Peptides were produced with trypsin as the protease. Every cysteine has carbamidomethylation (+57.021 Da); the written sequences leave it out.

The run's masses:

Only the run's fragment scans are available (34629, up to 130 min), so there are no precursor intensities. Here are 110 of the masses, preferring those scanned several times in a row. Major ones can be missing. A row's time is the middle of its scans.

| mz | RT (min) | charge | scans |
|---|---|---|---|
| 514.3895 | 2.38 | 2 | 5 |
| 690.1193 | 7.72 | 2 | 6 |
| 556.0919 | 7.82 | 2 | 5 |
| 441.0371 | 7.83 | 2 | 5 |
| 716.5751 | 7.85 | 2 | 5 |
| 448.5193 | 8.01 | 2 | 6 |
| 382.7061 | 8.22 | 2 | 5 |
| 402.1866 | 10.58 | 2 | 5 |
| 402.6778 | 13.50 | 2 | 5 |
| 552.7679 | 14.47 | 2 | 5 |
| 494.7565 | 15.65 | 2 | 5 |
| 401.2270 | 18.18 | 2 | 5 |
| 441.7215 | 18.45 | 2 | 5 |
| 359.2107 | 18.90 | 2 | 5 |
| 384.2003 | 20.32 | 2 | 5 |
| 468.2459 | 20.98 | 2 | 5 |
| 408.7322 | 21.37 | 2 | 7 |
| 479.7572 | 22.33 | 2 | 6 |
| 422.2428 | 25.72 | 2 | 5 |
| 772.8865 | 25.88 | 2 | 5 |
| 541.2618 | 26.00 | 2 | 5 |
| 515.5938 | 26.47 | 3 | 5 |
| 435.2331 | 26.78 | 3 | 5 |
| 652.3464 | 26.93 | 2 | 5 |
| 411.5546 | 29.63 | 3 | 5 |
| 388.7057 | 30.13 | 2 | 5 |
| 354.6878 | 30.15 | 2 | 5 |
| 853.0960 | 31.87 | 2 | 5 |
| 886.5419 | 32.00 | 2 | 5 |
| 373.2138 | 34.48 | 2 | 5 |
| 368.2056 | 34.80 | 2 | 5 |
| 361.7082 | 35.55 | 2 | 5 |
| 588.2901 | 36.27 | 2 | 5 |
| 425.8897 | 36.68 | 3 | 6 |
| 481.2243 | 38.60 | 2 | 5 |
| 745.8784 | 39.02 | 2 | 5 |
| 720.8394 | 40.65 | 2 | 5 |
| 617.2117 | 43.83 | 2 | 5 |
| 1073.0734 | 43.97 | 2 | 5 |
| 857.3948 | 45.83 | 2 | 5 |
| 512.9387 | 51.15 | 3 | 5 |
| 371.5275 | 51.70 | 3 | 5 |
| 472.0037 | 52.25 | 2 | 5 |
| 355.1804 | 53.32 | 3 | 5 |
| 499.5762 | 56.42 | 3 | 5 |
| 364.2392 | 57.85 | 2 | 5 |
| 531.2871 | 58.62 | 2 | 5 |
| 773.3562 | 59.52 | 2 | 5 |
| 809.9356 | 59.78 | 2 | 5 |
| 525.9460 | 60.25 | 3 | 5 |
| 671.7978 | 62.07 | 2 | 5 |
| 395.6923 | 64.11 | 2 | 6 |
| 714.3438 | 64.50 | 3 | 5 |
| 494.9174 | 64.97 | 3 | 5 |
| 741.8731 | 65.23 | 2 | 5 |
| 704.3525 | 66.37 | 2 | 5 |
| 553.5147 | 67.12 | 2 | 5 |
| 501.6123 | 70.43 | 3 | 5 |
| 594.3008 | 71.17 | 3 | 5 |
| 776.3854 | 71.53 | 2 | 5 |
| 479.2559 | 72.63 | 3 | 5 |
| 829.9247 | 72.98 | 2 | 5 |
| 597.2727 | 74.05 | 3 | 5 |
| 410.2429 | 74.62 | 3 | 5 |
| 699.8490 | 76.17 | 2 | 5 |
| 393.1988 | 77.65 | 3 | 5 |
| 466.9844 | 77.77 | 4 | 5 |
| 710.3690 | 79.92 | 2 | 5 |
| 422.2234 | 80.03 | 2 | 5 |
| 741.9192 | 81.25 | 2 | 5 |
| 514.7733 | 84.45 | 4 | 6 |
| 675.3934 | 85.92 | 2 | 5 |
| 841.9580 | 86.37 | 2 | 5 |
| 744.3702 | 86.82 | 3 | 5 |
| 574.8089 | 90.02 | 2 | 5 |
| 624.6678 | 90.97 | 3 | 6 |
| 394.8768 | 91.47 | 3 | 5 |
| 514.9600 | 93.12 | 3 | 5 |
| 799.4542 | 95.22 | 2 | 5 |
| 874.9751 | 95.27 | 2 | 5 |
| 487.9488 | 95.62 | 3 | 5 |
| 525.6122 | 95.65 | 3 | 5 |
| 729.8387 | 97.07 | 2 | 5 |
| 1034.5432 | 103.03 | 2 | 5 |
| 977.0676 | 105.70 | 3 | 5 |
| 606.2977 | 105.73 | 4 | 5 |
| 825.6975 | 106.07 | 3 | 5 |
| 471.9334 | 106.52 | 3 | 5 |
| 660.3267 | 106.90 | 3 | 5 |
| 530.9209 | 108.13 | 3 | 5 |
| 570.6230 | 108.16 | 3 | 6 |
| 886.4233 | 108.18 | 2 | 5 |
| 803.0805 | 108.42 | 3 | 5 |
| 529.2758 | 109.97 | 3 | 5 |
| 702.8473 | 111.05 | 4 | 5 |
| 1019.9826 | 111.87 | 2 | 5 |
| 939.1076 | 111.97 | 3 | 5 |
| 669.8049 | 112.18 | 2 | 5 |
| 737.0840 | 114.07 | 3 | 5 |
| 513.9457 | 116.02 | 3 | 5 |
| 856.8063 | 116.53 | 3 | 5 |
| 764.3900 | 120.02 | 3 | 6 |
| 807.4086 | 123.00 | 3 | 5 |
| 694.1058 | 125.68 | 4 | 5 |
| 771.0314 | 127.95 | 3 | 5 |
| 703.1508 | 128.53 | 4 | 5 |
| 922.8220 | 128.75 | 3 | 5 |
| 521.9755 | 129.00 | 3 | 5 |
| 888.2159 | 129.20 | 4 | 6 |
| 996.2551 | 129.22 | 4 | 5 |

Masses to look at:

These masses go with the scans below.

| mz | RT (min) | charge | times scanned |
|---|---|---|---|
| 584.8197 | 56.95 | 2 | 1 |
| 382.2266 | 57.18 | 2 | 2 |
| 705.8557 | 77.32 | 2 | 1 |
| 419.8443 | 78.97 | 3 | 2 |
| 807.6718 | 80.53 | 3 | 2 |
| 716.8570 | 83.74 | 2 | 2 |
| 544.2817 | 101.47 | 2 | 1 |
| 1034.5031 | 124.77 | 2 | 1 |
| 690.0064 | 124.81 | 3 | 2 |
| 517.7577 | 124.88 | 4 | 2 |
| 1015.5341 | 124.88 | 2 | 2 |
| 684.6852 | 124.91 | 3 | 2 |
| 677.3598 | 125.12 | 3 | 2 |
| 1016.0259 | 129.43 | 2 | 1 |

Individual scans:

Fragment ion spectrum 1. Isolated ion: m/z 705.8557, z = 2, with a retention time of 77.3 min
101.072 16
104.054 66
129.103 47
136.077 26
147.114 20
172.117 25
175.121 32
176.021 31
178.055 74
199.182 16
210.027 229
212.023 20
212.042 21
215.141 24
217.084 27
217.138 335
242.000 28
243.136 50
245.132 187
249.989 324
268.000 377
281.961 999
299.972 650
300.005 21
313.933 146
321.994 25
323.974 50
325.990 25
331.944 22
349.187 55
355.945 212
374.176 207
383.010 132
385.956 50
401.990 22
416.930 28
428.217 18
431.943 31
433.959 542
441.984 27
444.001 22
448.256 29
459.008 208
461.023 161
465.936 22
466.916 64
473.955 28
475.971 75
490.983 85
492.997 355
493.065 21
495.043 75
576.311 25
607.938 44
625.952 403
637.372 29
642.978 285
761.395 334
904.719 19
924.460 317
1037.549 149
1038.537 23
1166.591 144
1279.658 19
Assignments:
175.121,y1
349.187,y3
448.256,y4
576.311,y5
761.395,y7
924.460,y8
1037.549,y9
1166.591,y10
1279.658,y11
245.132,b2
374.176,b3
217.138,a2
101.072,immonium Q
104.054,immonium M
136.077,immonium Y
Proposed sequence: MLELYGQQVSSR (firm, 99%)

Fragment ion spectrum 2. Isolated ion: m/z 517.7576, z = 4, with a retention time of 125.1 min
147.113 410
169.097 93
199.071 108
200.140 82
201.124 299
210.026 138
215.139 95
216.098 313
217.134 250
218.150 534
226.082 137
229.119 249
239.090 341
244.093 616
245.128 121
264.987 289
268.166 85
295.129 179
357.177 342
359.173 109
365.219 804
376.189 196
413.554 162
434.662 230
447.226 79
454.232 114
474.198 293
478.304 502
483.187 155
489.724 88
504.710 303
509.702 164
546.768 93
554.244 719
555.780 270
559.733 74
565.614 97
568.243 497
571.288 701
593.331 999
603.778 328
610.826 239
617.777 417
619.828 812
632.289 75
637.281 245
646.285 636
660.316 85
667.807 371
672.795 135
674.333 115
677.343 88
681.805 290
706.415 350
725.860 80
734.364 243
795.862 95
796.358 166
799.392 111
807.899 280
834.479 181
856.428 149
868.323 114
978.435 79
Assignments:
147.113,y1
218.150,y2
365.219,y3
478.304,y4
593.331,y5
706.415,y6
834.479,y8
677.343,y13++
734.364,y14++
807.899,y15++
856.428,y16++
244.093,b2
357.177,b3
454.232,b4
868.323,b7
200.140,y2-H2O
201.124,y2-NH3
799.392,y15-NH3++
226.082,b2-H2O
216.098,a2
268.166,internal PAV
359.173,internal PFN
376.189,internal DIF
447.226,internal DIFA
Proposed sequence: NEIPFNDPAVVGALDIFAK + a calcium ion in place of two protons (+37.947 Da) (site open) (good, 90%)

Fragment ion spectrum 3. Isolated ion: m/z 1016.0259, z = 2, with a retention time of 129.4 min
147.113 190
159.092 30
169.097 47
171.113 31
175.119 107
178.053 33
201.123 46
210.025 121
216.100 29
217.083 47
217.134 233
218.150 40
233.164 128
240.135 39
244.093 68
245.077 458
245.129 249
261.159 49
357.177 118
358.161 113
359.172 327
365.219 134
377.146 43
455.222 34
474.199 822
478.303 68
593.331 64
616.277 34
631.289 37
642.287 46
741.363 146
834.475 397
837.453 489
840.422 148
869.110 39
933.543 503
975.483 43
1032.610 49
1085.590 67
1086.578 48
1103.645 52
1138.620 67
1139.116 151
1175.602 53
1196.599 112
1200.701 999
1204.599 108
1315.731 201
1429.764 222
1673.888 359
Relative to scan 2, the neutral mass is about 36.96 Da lighter. Recurring here: scan 2's y1, y2, y3, y4, y5 and y8.
Assignments:
147.113,y1
218.150,y2
365.219,y3
478.303,y4
593.331,y5
834.475,y8
933.543,y9
1032.610,y10
1103.645,y11
1200.701,y12
1315.731,y13
1429.764,y14
1673.888,y16
837.453,y16++
245.077,b2
358.161,b3
201.123,y2-NH3
217.083,a2
169.097,internal PA
171.113,internal AV
217.134,internal PF-CO
233.164,internal IF-CO
245.129,internal PF
261.159,internal IF
357.177,internal GALD
359.172,internal PFN
377.146,internal FND
474.199,internal PFND
642.287,internal PFNDPA
Proposed sequence: N(+0.98)EIPFNDPAVVGALDIFAK (good, 90%)

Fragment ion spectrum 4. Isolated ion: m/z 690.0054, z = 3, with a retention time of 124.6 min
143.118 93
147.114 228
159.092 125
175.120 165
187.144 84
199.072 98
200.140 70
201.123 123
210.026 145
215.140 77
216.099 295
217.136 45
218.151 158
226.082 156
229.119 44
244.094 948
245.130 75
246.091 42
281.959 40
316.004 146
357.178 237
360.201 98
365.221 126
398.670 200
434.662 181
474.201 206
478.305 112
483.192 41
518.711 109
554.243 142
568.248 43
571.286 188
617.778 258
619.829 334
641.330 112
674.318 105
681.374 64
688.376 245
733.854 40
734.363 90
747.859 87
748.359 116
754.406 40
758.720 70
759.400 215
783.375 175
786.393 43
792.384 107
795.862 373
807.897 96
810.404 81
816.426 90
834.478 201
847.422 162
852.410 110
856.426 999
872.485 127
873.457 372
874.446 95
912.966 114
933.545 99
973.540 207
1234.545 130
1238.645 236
Same neutral mass and time as scan 2, whose b3, y2, y3, y4, y8, y14++, y15++ and y16++ are here too. So this is probably the same peptide, although on its own this scan gives no match.
Assignments: no ion series assigned
Proposed sequence: no peptide assigned

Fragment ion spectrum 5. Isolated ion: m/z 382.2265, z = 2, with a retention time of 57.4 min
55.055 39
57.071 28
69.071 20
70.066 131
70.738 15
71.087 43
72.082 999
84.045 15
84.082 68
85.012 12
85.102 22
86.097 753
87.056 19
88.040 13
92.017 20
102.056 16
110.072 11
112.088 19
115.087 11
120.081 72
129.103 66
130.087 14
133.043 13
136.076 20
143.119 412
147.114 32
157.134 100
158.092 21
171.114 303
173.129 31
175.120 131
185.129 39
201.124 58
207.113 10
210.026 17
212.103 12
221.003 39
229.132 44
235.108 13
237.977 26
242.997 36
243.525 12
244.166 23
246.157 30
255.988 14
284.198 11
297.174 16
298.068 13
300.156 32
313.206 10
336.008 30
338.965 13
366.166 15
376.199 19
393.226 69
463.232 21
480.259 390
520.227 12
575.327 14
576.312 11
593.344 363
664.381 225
Assignments:
175.120,y1
246.157,y2
393.226,y3
480.259,y4
593.344,y5
297.174,y5++
664.381,y6
171.114,b2
284.198,b3
158.092,y1-NH3
229.132,y2-NH3
376.199,y3-NH3
463.232,y4-NH3
575.327,y5-H2O
576.312,y5-NH3
143.119,a2
157.134,internal AI-CO
173.129,internal IS-CO
185.129,internal AI
201.124,internal IS
207.113,internal SF-CO
235.108,internal SF
72.082,immonium V
86.097,immonium L/I
112.088,immonium R-NH3
120.081,immonium F
Proposed sequence: VAISFAR (firm, 99%)

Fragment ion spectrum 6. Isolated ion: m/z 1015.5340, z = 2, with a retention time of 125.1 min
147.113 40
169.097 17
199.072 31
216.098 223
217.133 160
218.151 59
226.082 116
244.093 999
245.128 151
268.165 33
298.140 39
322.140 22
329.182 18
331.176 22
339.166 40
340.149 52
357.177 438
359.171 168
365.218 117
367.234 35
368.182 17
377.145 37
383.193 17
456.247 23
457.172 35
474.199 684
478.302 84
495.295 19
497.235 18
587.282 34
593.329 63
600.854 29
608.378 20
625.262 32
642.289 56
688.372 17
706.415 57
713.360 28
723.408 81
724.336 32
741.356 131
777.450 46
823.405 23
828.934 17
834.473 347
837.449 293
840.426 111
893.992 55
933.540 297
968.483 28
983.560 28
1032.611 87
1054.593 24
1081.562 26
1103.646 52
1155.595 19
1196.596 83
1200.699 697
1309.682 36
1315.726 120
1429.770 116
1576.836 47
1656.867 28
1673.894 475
Against scan 3, the neutral mass is about 0.98 Da lighter. Recurring here: scan 3's y9, y10, y11, y12, y13, y14, y16 and y16++. Shifted by that mass: scan 3's b2 to 244.093, b3 to 357.177.
Assignments:
147.113,y1
218.151,y2
365.218,y3
478.302,y4
593.329,y5
706.415,y6
777.450,y7
834.473,y8
933.540,y9
1032.611,y10
1103.646,y11
1200.699,y12
600.854,y12++
1315.726,y13
1429.770,y14
1576.836,y15
1673.894,y16
837.449,y16++
893.992,y17++
244.093,b2
357.177,b3
1196.596,b11
1656.867,y16-NH3
828.934,y16-NH3++
226.082,b2-H2O
339.166,b3-H2O
340.149,b3-NH3
216.098,a2
329.182,a3
169.097,internal PA
217.133,internal PF-CO
245.128,internal PF
268.165,internal PAV
359.171,internal PFN
367.234,internal PAVV
377.145,internal FND
383.193,internal DPAV
474.199,internal PFND
495.295,internal PAVVGA
642.289,internal PFNDPA
Proposed sequence: NEIPFNDPAVVGALDIFAK (firm, 99%)

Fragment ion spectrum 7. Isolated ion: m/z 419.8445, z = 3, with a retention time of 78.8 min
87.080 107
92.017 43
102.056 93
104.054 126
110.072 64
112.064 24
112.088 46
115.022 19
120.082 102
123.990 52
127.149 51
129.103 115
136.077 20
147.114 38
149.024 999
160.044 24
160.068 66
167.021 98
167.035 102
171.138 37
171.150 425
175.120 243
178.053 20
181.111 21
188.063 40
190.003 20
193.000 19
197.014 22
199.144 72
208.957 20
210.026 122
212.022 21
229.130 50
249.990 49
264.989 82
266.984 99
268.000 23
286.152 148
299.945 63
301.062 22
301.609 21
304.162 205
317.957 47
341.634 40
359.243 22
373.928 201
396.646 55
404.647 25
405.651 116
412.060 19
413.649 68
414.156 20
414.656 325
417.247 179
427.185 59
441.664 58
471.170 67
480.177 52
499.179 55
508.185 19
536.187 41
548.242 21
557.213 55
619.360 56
Assignments: no ion series assigned
Proposed sequence: no reliable match

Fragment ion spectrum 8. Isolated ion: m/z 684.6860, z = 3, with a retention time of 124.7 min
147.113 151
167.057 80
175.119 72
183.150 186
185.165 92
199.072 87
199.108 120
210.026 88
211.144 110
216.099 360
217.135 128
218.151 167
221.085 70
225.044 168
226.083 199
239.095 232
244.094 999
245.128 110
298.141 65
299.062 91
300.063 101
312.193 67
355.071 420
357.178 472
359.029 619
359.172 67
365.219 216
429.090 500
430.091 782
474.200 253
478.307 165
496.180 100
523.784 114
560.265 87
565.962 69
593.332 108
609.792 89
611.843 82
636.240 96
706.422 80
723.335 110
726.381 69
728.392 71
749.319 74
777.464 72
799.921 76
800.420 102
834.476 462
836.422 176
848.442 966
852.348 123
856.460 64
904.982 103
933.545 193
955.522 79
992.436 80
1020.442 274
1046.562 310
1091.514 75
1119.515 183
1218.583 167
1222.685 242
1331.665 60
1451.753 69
Compared with scan 6, the neutral mass is about 21.98 Da heavier. Shared peaks include that scan's y1, y2, y3, y4, y5, y6, y8 and y9. Shifted by that mass, divided by the ion's charge: scan 6's b11 to 1218.583, y14 to 1451.753, y16++ to 848.442, y17++ to 904.982.
Assignments:
147.113,y1
218.151,y2
365.219,y3
478.307,y4
593.332,y5
706.422,y6
834.476,y8
933.545,y9
1451.753,y14
726.381,y14++
799.921,y15++
848.442,y16++
565.962,y16+++
904.982,y17++
244.094,b2
357.178,b3
852.348,b7
1020.442,b9
1119.515,b10
1218.583,b11
226.083,b2-H2O
216.099,a2
1091.514,a10
183.150,internal IP-CO
211.144,internal IP
217.135,internal PF-CO
245.128,internal PF
359.172,internal PFN
496.180,internal PFND(+21.98)
800.420,y15++ iso1
Proposed sequence: NEIPFNDPAVVGALDIFAK with a sodium ion in place of a proton (+21.982 Da); the site is not settled (good, 90%)

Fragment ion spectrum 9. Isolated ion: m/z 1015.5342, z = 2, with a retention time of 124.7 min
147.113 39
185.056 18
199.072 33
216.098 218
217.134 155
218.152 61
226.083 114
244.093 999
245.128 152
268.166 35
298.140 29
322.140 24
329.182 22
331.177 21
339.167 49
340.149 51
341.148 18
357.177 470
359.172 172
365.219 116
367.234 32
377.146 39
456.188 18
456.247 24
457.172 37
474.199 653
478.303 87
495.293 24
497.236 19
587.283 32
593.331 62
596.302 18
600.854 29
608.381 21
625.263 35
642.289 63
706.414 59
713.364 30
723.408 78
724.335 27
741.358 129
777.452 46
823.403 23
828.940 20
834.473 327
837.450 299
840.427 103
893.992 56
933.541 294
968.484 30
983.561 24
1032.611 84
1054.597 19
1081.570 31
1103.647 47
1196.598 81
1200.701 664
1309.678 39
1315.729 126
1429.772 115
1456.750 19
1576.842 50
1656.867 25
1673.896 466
Same precursor as scan 6 and at about the same time. Recurring here: that scan's y12, y12++, y13, y14, y15, y16, y16++ and y17++.
Assignments:
147.113,y1
218.152,y2
365.219,y3
478.303,y4
593.331,y5
706.414,y6
777.452,y7
834.473,y8
933.541,y9
1032.611,y10
1103.647,y11
1200.701,y12
600.854,y12++
1315.729,y13
1429.772,y14
1576.842,y15
1673.896,y16
837.450,y16++
893.992,y17++
244.093,b2
357.177,b3
1196.598,b11
1656.867,y16-NH3
828.940,y16-NH3++
226.083,b2-H2O
339.167,b3-H2O
340.149,b3-NH3
216.098,a2
329.182,a3
217.134,internal PF-CO
245.128,internal PF
268.166,internal PAV
359.172,internal PFN
367.234,internal PAVV
377.146,internal FND
474.199,internal PFND
495.293,internal PAVVGA
642.289,internal PFNDPA
Proposed sequence: NEIPFNDPAVVGALDIFAK (firm, 99%)

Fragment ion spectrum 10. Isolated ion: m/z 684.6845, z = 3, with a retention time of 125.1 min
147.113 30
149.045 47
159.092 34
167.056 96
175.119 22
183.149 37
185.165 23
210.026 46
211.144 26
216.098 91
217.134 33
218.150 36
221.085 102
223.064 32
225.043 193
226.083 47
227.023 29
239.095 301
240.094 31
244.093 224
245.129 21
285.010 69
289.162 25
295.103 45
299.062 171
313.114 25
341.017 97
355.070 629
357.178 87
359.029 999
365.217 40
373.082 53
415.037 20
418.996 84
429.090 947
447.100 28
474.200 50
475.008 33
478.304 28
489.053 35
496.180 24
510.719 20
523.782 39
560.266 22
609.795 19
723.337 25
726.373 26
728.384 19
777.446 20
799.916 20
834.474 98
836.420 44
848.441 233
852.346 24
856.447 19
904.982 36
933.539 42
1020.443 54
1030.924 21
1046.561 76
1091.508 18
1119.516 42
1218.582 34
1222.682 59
The same precursor as scan 8 and at about the same time. The peaks in common include that scan's y3, y4, y8, y9, y14++, y15++, y16++ and y17++.
Assignments:
147.113,y1
218.150,y2
365.217,y3
478.304,y4
777.446,y7
834.474,y8
933.539,y9
726.373,y14++
799.916,y15++
848.441,y16++
904.982,y17++
244.093,b2
357.178,b3
852.346,b7
1020.443,b9
1119.516,b10
1218.582,b11
226.083,b2-H2O
216.098,a2
1091.508,a10
496.180,internal PFND(+21.98)
Proposed sequence: NEIPFNDPAVVGALDIFAK with a sodium ion in place of a proton (+21.982 Da) (unlocalised) (good, 90%)

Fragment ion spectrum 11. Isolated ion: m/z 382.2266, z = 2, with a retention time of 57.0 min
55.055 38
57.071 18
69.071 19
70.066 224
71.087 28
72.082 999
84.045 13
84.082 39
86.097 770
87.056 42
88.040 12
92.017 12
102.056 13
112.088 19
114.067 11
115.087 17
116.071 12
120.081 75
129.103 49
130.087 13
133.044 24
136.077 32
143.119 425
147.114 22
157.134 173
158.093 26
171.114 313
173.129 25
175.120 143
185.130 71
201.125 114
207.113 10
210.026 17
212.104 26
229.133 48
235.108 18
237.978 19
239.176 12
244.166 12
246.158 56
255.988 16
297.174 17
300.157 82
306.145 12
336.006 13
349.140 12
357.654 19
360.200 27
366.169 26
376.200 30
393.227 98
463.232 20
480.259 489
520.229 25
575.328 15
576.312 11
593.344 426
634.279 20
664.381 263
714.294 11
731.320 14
The same precursor as scan 5 and at about the same time. Recurring here: scan 5's b2, y1, y2, y3, y4, y5, y5++ and y6.
Assignments:
175.120,y1
246.158,y2
393.227,y3
480.259,y4
593.344,y5
297.174,y5++
664.381,y6
171.114,b2
158.093,y1-NH3
229.133,y2-NH3
376.200,y3-NH3
463.232,y4-NH3
575.328,y5-H2O
576.312,y5-NH3
143.119,a2
157.134,internal AI-CO
173.129,internal IS-CO
185.130,internal AI
201.125,internal IS
207.113,internal SF-CO
235.108,internal SF
306.145,internal SFA
72.082,immonium V
86.097,immonium L/I
112.088,immonium R-NH3
120.081,immonium F
Proposed sequence: VAISFAR (firm, 99%)

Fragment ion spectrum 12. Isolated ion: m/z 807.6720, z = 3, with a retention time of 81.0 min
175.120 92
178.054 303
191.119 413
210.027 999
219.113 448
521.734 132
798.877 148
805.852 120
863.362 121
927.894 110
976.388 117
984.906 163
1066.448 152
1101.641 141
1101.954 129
Assignments:
175.120,y1
805.852,y13++
863.362,y14++
927.894,y15++
984.906,y16++
1066.448,y17++
1101.954,y18++
219.113,b2
976.388,y16-NH3++
191.119,a2
Proposed sequence: AFAYNEDNSDDHYQSTTTWR (good, 90%)

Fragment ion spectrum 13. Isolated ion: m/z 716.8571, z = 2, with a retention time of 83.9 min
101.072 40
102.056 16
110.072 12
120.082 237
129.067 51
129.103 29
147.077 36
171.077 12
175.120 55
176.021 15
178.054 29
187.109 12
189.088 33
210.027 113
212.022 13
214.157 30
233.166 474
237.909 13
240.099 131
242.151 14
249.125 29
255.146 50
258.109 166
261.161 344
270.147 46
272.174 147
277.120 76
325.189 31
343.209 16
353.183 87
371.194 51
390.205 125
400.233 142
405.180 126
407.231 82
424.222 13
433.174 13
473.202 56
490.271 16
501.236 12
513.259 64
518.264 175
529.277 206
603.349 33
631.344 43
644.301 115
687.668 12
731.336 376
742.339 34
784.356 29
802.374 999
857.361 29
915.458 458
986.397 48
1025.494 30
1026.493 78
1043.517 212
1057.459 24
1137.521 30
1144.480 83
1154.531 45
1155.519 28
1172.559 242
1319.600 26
Assignments:
175.120,y1
272.174,y2
343.209,y3
400.233,y4
529.277,y5
644.301,y6
731.336,y7
802.374,y8
915.458,y9
1043.517,y10
1172.559,y11
261.161,b2
390.205,b3
518.264,b4
631.344,b5
255.146,y2-NH3
784.356,y8-H2O
1026.493,y10-NH3
513.259,y10-H2O++
501.236,b4-NH3
233.166,a2
490.271,a4
603.349,a5
129.067,internal GA
214.157,internal QI-CO
240.099,internal EQ-H2O
242.151,internal QI
249.125,internal FE-CO
258.109,internal EQ
277.120,internal FE
353.183,internal EQI-H2O
371.194,internal EQI
405.180,internal FEQ
101.072,immonium Q
102.056,immonium E
120.082,immonium F
Proposed sequence: LFEQIASDEGAPR (firm, 99%)

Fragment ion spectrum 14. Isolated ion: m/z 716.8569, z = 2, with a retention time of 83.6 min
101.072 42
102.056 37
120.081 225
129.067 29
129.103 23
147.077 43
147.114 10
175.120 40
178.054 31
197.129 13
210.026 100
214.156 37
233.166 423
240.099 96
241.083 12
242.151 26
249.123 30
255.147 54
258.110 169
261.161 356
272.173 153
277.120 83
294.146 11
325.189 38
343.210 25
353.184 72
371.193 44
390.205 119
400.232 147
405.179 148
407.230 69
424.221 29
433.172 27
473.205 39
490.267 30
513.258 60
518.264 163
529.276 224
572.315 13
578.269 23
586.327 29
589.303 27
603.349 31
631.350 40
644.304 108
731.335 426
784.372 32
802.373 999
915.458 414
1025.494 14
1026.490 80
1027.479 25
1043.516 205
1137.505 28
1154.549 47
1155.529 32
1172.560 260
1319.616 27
Same precursor as scan 13 and at about the same time. Shared peaks include that scan's y4, y5, y6, y7, y8, y9, y10 and y11.
Assignments:
175.120,y1
272.173,y2
343.210,y3
400.232,y4
529.276,y5
644.304,y6
731.335,y7
802.373,y8
915.458,y9
1043.516,y10
1172.560,y11
261.161,b2
390.205,b3
518.264,b4
631.350,b5
255.147,y2-NH3
1026.490,y10-NH3
513.258,y10-H2O++
1154.549,y11-H2O
1155.529,y11-NH3
578.269,y11-NH3++
233.166,a2
490.267,a4
603.349,a5
129.067,internal GA
214.156,internal QI-CO
240.099,internal EQ-H2O
242.151,internal QI
249.123,internal FE-CO
258.110,internal EQ
277.120,internal FE
353.184,internal EQI-H2O
371.193,internal EQI
405.179,internal FEQ
101.072,immonium Q
102.056,immonium E
120.081,immonium F
Proposed sequence: LFEQIASDEGAPR (firm, 99%)

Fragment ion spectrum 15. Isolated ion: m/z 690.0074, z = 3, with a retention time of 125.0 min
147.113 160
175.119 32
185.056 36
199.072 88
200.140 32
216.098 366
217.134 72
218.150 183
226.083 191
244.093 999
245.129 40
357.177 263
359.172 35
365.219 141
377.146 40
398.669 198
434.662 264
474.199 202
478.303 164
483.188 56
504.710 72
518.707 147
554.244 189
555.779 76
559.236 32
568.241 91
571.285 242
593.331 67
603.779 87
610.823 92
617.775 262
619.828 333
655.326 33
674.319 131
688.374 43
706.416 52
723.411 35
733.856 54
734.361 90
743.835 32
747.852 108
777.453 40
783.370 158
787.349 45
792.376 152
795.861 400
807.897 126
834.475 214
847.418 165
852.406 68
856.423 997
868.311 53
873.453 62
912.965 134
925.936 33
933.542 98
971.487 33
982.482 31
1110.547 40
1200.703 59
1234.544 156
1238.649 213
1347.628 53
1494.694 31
The same neutral mass as scan 2, in a different charge state and at about the same time. The peaks in common include scan 2's y3, y4, y5, y6, y8, y14++, y15++ and y16++.
Assignments:
147.113,y1
218.150,y2
365.219,y3
478.303,y4
593.331,y5
706.416,y6
777.453,y7
834.475,y8
933.542,y9
1200.703,y12
734.361,y14++
807.897,y15++
856.423,y16++
571.285,y16+++
912.965,y17++
244.093,b2
357.177,b3
868.311,b7
1234.544,b11
200.140,y2-H2O
847.418,y16-H2O++
226.083,b2-H2O
216.098,a2
217.134,internal PF-CO
245.129,internal PF
359.172,internal PFN
Proposed sequence: NEIPFNDPAVVGALDIFAK with a calcium ion in place of two protons (+37.947 Da) (unlocalised) (good, 90%)

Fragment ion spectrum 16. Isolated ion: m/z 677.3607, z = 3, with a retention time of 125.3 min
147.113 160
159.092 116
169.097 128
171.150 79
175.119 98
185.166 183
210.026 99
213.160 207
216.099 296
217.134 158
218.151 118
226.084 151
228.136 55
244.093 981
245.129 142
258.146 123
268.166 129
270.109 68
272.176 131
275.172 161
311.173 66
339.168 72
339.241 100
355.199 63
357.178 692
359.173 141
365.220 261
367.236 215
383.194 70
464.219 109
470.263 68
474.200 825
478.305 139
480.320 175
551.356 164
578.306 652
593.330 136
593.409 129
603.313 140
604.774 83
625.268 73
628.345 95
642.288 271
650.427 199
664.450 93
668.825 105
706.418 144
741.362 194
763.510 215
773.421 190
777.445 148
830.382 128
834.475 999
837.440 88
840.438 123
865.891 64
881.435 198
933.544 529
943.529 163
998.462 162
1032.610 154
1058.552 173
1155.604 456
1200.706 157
Same neutral mass as scan 9, in a different charge state. The peaks in common include that scan's y4, y5, y6, y7, y8, y9, y10 and y12.
Assignments:
147.113,y1
218.151,y2
365.220,y3
478.305,y4
593.330,y5
706.418,y6
777.445,y7
834.475,y8
933.544,y9
1032.610,y10
1200.706,y12
244.093,b2
357.178,b3
830.382,b7
998.462,b9
226.084,b2-H2O
339.168,b3-H2O
216.099,a2
169.097,internal PA
217.134,internal PF-CO
228.136,internal VGA
245.129,internal PF
268.166,internal PAV
359.173,internal PFN
367.236,internal PAVV
383.194,internal DPAV
474.200,internal PFND
642.288,internal PFNDPA
Proposed sequence: NEIPFNDPAVVGALDIFAK (firm, 99%)

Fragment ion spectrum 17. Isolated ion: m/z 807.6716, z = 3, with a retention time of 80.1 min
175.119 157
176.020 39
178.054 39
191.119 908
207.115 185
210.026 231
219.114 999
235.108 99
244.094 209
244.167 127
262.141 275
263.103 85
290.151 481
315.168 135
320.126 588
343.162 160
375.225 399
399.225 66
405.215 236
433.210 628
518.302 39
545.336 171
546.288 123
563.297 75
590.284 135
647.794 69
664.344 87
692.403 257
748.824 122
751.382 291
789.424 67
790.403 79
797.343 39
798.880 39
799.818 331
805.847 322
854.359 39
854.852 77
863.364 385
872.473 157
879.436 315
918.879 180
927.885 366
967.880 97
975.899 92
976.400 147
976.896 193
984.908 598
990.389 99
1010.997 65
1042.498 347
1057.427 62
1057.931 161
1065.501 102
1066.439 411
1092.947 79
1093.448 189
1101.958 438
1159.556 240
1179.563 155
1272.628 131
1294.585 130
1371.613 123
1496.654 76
The same precursor as scan 12. Shared peaks include scan 12's b2, y1, y13++, y14++, y15++, y16++, y17++ and y18++.
Assignments:
175.119,y1
563.297,y4
664.344,y5
751.382,y6
879.436,y7
1042.498,y8
1179.563,y9
590.284,y9++
1294.585,y10
647.794,y10++
1496.654,y12
748.824,y12++
805.847,y13++
863.364,y14++
927.885,y15++
984.908,y16++
1066.439,y17++
1101.958,y18++
219.114,b2
290.151,b3
797.343,y13-NH3++
854.359,y14-H2O++
854.852,y14-NH3++
918.879,y15-H2O++
975.899,y16-H2O++
976.400,y16-NH3++
1057.427,y17-H2O++
1057.931,y17-NH3++
1092.947,y18-H2O++
1093.448,y18-NH3++
191.119,a2
207.115,internal AY-CO
235.108,internal AY
244.094,internal NE
976.896,y16-NH3++ iso1
Proposed sequence: AFAYNEDNSDDHYQSTTTWR (firm, 99%)

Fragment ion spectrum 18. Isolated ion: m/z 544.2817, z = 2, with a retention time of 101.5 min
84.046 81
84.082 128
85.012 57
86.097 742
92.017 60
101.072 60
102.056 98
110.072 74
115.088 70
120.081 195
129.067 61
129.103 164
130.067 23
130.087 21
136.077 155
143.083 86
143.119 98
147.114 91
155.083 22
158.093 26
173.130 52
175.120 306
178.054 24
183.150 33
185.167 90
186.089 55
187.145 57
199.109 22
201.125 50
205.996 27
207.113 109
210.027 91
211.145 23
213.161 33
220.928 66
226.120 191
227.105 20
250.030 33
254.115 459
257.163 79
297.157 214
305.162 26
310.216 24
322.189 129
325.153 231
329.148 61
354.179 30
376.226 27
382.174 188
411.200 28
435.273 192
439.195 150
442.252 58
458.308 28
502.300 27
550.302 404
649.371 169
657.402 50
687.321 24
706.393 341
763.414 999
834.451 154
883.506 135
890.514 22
Assignments:
175.120,y1
322.189,y2
435.273,y3
550.302,y4
649.371,y5
706.393,y6
763.414,y7
834.451,y8
254.115,b3
325.153,b4
382.174,b5
439.195,b6
158.093,y1-NH3
305.162,y2-NH3
84.046,a1
155.083,a2
226.120,a3
297.157,a4
354.179,a5
411.200,a6
115.088,internal AA-CO
129.067,internal AG
143.083,internal AA
186.089,internal AGG
329.148,internal GGVD
86.097,immonium L/I
101.072,immonium Q
120.081,immonium F
Proposed sequence: (-17.03)-QAAAGGVDLFR (firm, 99%)

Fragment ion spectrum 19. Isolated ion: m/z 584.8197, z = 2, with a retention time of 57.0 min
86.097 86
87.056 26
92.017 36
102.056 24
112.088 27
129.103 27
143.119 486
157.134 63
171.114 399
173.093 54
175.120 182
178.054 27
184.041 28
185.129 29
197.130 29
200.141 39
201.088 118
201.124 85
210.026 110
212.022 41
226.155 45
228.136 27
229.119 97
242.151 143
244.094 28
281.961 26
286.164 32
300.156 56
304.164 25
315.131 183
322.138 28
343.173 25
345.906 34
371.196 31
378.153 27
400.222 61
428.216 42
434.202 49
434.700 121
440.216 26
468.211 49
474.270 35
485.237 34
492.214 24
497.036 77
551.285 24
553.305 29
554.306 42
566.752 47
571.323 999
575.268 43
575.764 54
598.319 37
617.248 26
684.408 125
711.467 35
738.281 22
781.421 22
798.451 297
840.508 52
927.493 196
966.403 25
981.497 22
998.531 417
Assignments:
175.120,y1
304.164,y2
474.270,y4
571.323,y5
286.164,y5++
684.408,y6
798.451,y7
927.493,y8
998.531,y9
171.114,b2
242.151,b3
371.196,b4
485.237,b5
598.319,b6
781.421,y7-NH3
981.497,y9-NH3
468.211,b5-NH3
143.119,a2
173.093,internal AE-CO
200.141,internal NI-CO
201.088,internal AE
201.124,internal VE-CO
228.136,internal NI
229.119,internal VE
244.094,internal EN
300.156,internal VAE
315.131,internal AEN
428.216,internal AENI
86.097,immonium L/I
87.056,immonium N
102.056,immonium E
112.088,immonium R-NH3
Proposed sequence: AVAENIPAVER (firm, 99%)

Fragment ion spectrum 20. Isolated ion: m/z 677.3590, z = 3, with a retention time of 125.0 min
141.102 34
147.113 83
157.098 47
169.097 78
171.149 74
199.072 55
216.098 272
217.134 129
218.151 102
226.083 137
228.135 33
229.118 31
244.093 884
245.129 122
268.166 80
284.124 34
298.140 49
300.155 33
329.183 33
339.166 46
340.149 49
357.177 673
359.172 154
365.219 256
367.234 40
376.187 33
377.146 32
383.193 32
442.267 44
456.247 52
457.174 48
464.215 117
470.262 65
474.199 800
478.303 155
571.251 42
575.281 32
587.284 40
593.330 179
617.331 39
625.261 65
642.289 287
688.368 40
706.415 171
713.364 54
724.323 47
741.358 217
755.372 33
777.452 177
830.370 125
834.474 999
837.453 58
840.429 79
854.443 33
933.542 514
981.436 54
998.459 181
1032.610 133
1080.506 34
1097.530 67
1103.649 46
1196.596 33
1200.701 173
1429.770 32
Same neutral mass as scan 9, in a different charge state and at about the same time. The peaks in common include scan 9's y7, y8, y9, y10, y11, y12, y14 and y16++.
Assignments:
147.113,y1
218.151,y2
365.219,y3
478.303,y4
593.330,y5
706.415,y6
777.452,y7
834.474,y8
933.542,y9
1032.610,y10
1103.649,y11
1200.701,y12
1429.770,y14
837.453,y16++
244.093,b2
357.177,b3
830.370,b7
998.459,b9
1097.530,b10
1196.596,b11
226.083,b2-H2O
339.166,b3-H2O
340.149,b3-NH3
981.436,b9-NH3
1080.506,b10-NH3
216.098,a2
329.183,a3
141.102,internal PA-CO
157.098,internal VG
169.097,internal PA
217.134,internal PF-CO
228.135,internal VGA
229.118,internal LD
245.129,internal PF
268.166,internal PAV
284.124,internal DPA
300.155,internal ALD
359.172,internal PFN
367.234,internal PAVV
376.187,internal DIF
377.146,internal FND
383.193,internal DPAV
474.199,internal PFND
571.251,internal PFNDP
642.289,internal PFNDPA
Proposed sequence: NEIPFNDPAVVGALDIFAK (firm, 99%)

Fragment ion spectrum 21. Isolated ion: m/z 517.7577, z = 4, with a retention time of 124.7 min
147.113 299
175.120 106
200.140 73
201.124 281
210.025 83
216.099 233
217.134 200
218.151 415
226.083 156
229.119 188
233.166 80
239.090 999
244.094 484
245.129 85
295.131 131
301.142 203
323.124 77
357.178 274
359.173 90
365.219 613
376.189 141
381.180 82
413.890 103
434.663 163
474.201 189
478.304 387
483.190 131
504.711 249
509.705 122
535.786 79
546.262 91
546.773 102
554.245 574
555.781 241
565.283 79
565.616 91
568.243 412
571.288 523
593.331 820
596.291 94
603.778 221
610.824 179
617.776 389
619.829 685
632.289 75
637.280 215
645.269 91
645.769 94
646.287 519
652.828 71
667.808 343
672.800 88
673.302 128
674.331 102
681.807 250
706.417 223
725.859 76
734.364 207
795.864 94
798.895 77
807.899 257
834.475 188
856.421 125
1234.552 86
The same neutral mass and time as scan 2, whose y3, y4, y5, y6, y8, y14++, y15++ and y16++ recur. So it is probably the same peptide, though this scan can't settle it alone.
Assignments: no ion series assigned
Proposed sequence: none found

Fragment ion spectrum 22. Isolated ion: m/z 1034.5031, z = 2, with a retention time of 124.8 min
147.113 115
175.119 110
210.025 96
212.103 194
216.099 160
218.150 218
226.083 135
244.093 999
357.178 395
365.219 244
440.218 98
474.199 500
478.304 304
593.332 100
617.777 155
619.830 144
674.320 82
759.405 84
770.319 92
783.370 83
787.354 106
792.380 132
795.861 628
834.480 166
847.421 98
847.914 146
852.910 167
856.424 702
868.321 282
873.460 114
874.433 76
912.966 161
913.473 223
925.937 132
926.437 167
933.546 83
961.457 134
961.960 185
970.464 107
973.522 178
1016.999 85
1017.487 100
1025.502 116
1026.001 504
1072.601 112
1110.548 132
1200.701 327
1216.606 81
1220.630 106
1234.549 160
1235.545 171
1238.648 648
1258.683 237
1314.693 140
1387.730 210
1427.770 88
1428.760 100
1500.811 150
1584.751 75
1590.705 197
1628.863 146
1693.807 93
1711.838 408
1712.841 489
The same neutral mass as scan 15, in a different charge state and at about the same time. Recurring here: scan 15's y3, y4, y5, y8, y9, y12, y16++ and y17++.
Assignments:
147.113,y1
218.150,y2
365.219,y3
478.304,y4
593.332,y5
834.480,y8
933.546,y9
1200.701,y12
1711.838,y16
856.424,y16++
912.966,y17++
244.093,b2
357.178,b3
868.321,b7
1234.549,b11
1590.705,b15
847.421,y16-H2O++
847.914,y16-NH3++
226.083,b2-H2O
216.099,a2
1025.502,precursor-H2O++
1026.001,precursor-NH3++
913.473,y17++ iso1
1235.545,b11 iso1
1712.841,y16 iso1
Proposed sequence: NEIPFNDPAVVGALDIFAK with a calcium ion in place of two protons (+37.947 Da) (unlocalised) (good, 90%)

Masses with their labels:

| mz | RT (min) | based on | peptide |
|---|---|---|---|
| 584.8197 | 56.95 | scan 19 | AVAENIPAVER |
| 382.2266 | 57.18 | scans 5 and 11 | VAISFAR |
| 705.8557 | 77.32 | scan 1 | MLELYGQQVSSR |
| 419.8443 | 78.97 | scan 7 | unknown |
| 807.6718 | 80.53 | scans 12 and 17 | AFAYNEDNSDDHYQSTTTWR |
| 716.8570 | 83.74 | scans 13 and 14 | LFEQIASDEGAPR |
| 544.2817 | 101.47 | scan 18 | (-17.03)-QAAAGGVDLFR |
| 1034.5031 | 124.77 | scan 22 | NEIPFNDPAVVGALDIFAK plus a calcium ion in place of two protons (+37.947 Da), site not determined |
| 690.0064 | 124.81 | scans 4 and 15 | NEIPFNDPAVVGALDIFAK with a calcium ion in place of two protons (+37.947 Da) (unlocalised) |
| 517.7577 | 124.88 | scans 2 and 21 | NEIPFNDPAVVGALDIFAK with a calcium ion in place of two protons (+37.947 Da) (unlocalised) |
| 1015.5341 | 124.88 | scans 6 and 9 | NEIPFNDPAVVGALDIFAK |
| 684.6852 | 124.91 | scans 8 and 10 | NEIPFNDPAVVGALDIFAK with a sodium ion in place of a proton (+21.982 Da) (unlocalised) |
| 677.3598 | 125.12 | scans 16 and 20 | NEIPFNDPAVVGALDIFAK |
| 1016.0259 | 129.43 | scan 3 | N(+0.98)EIPFNDPAVVGALDIFAK |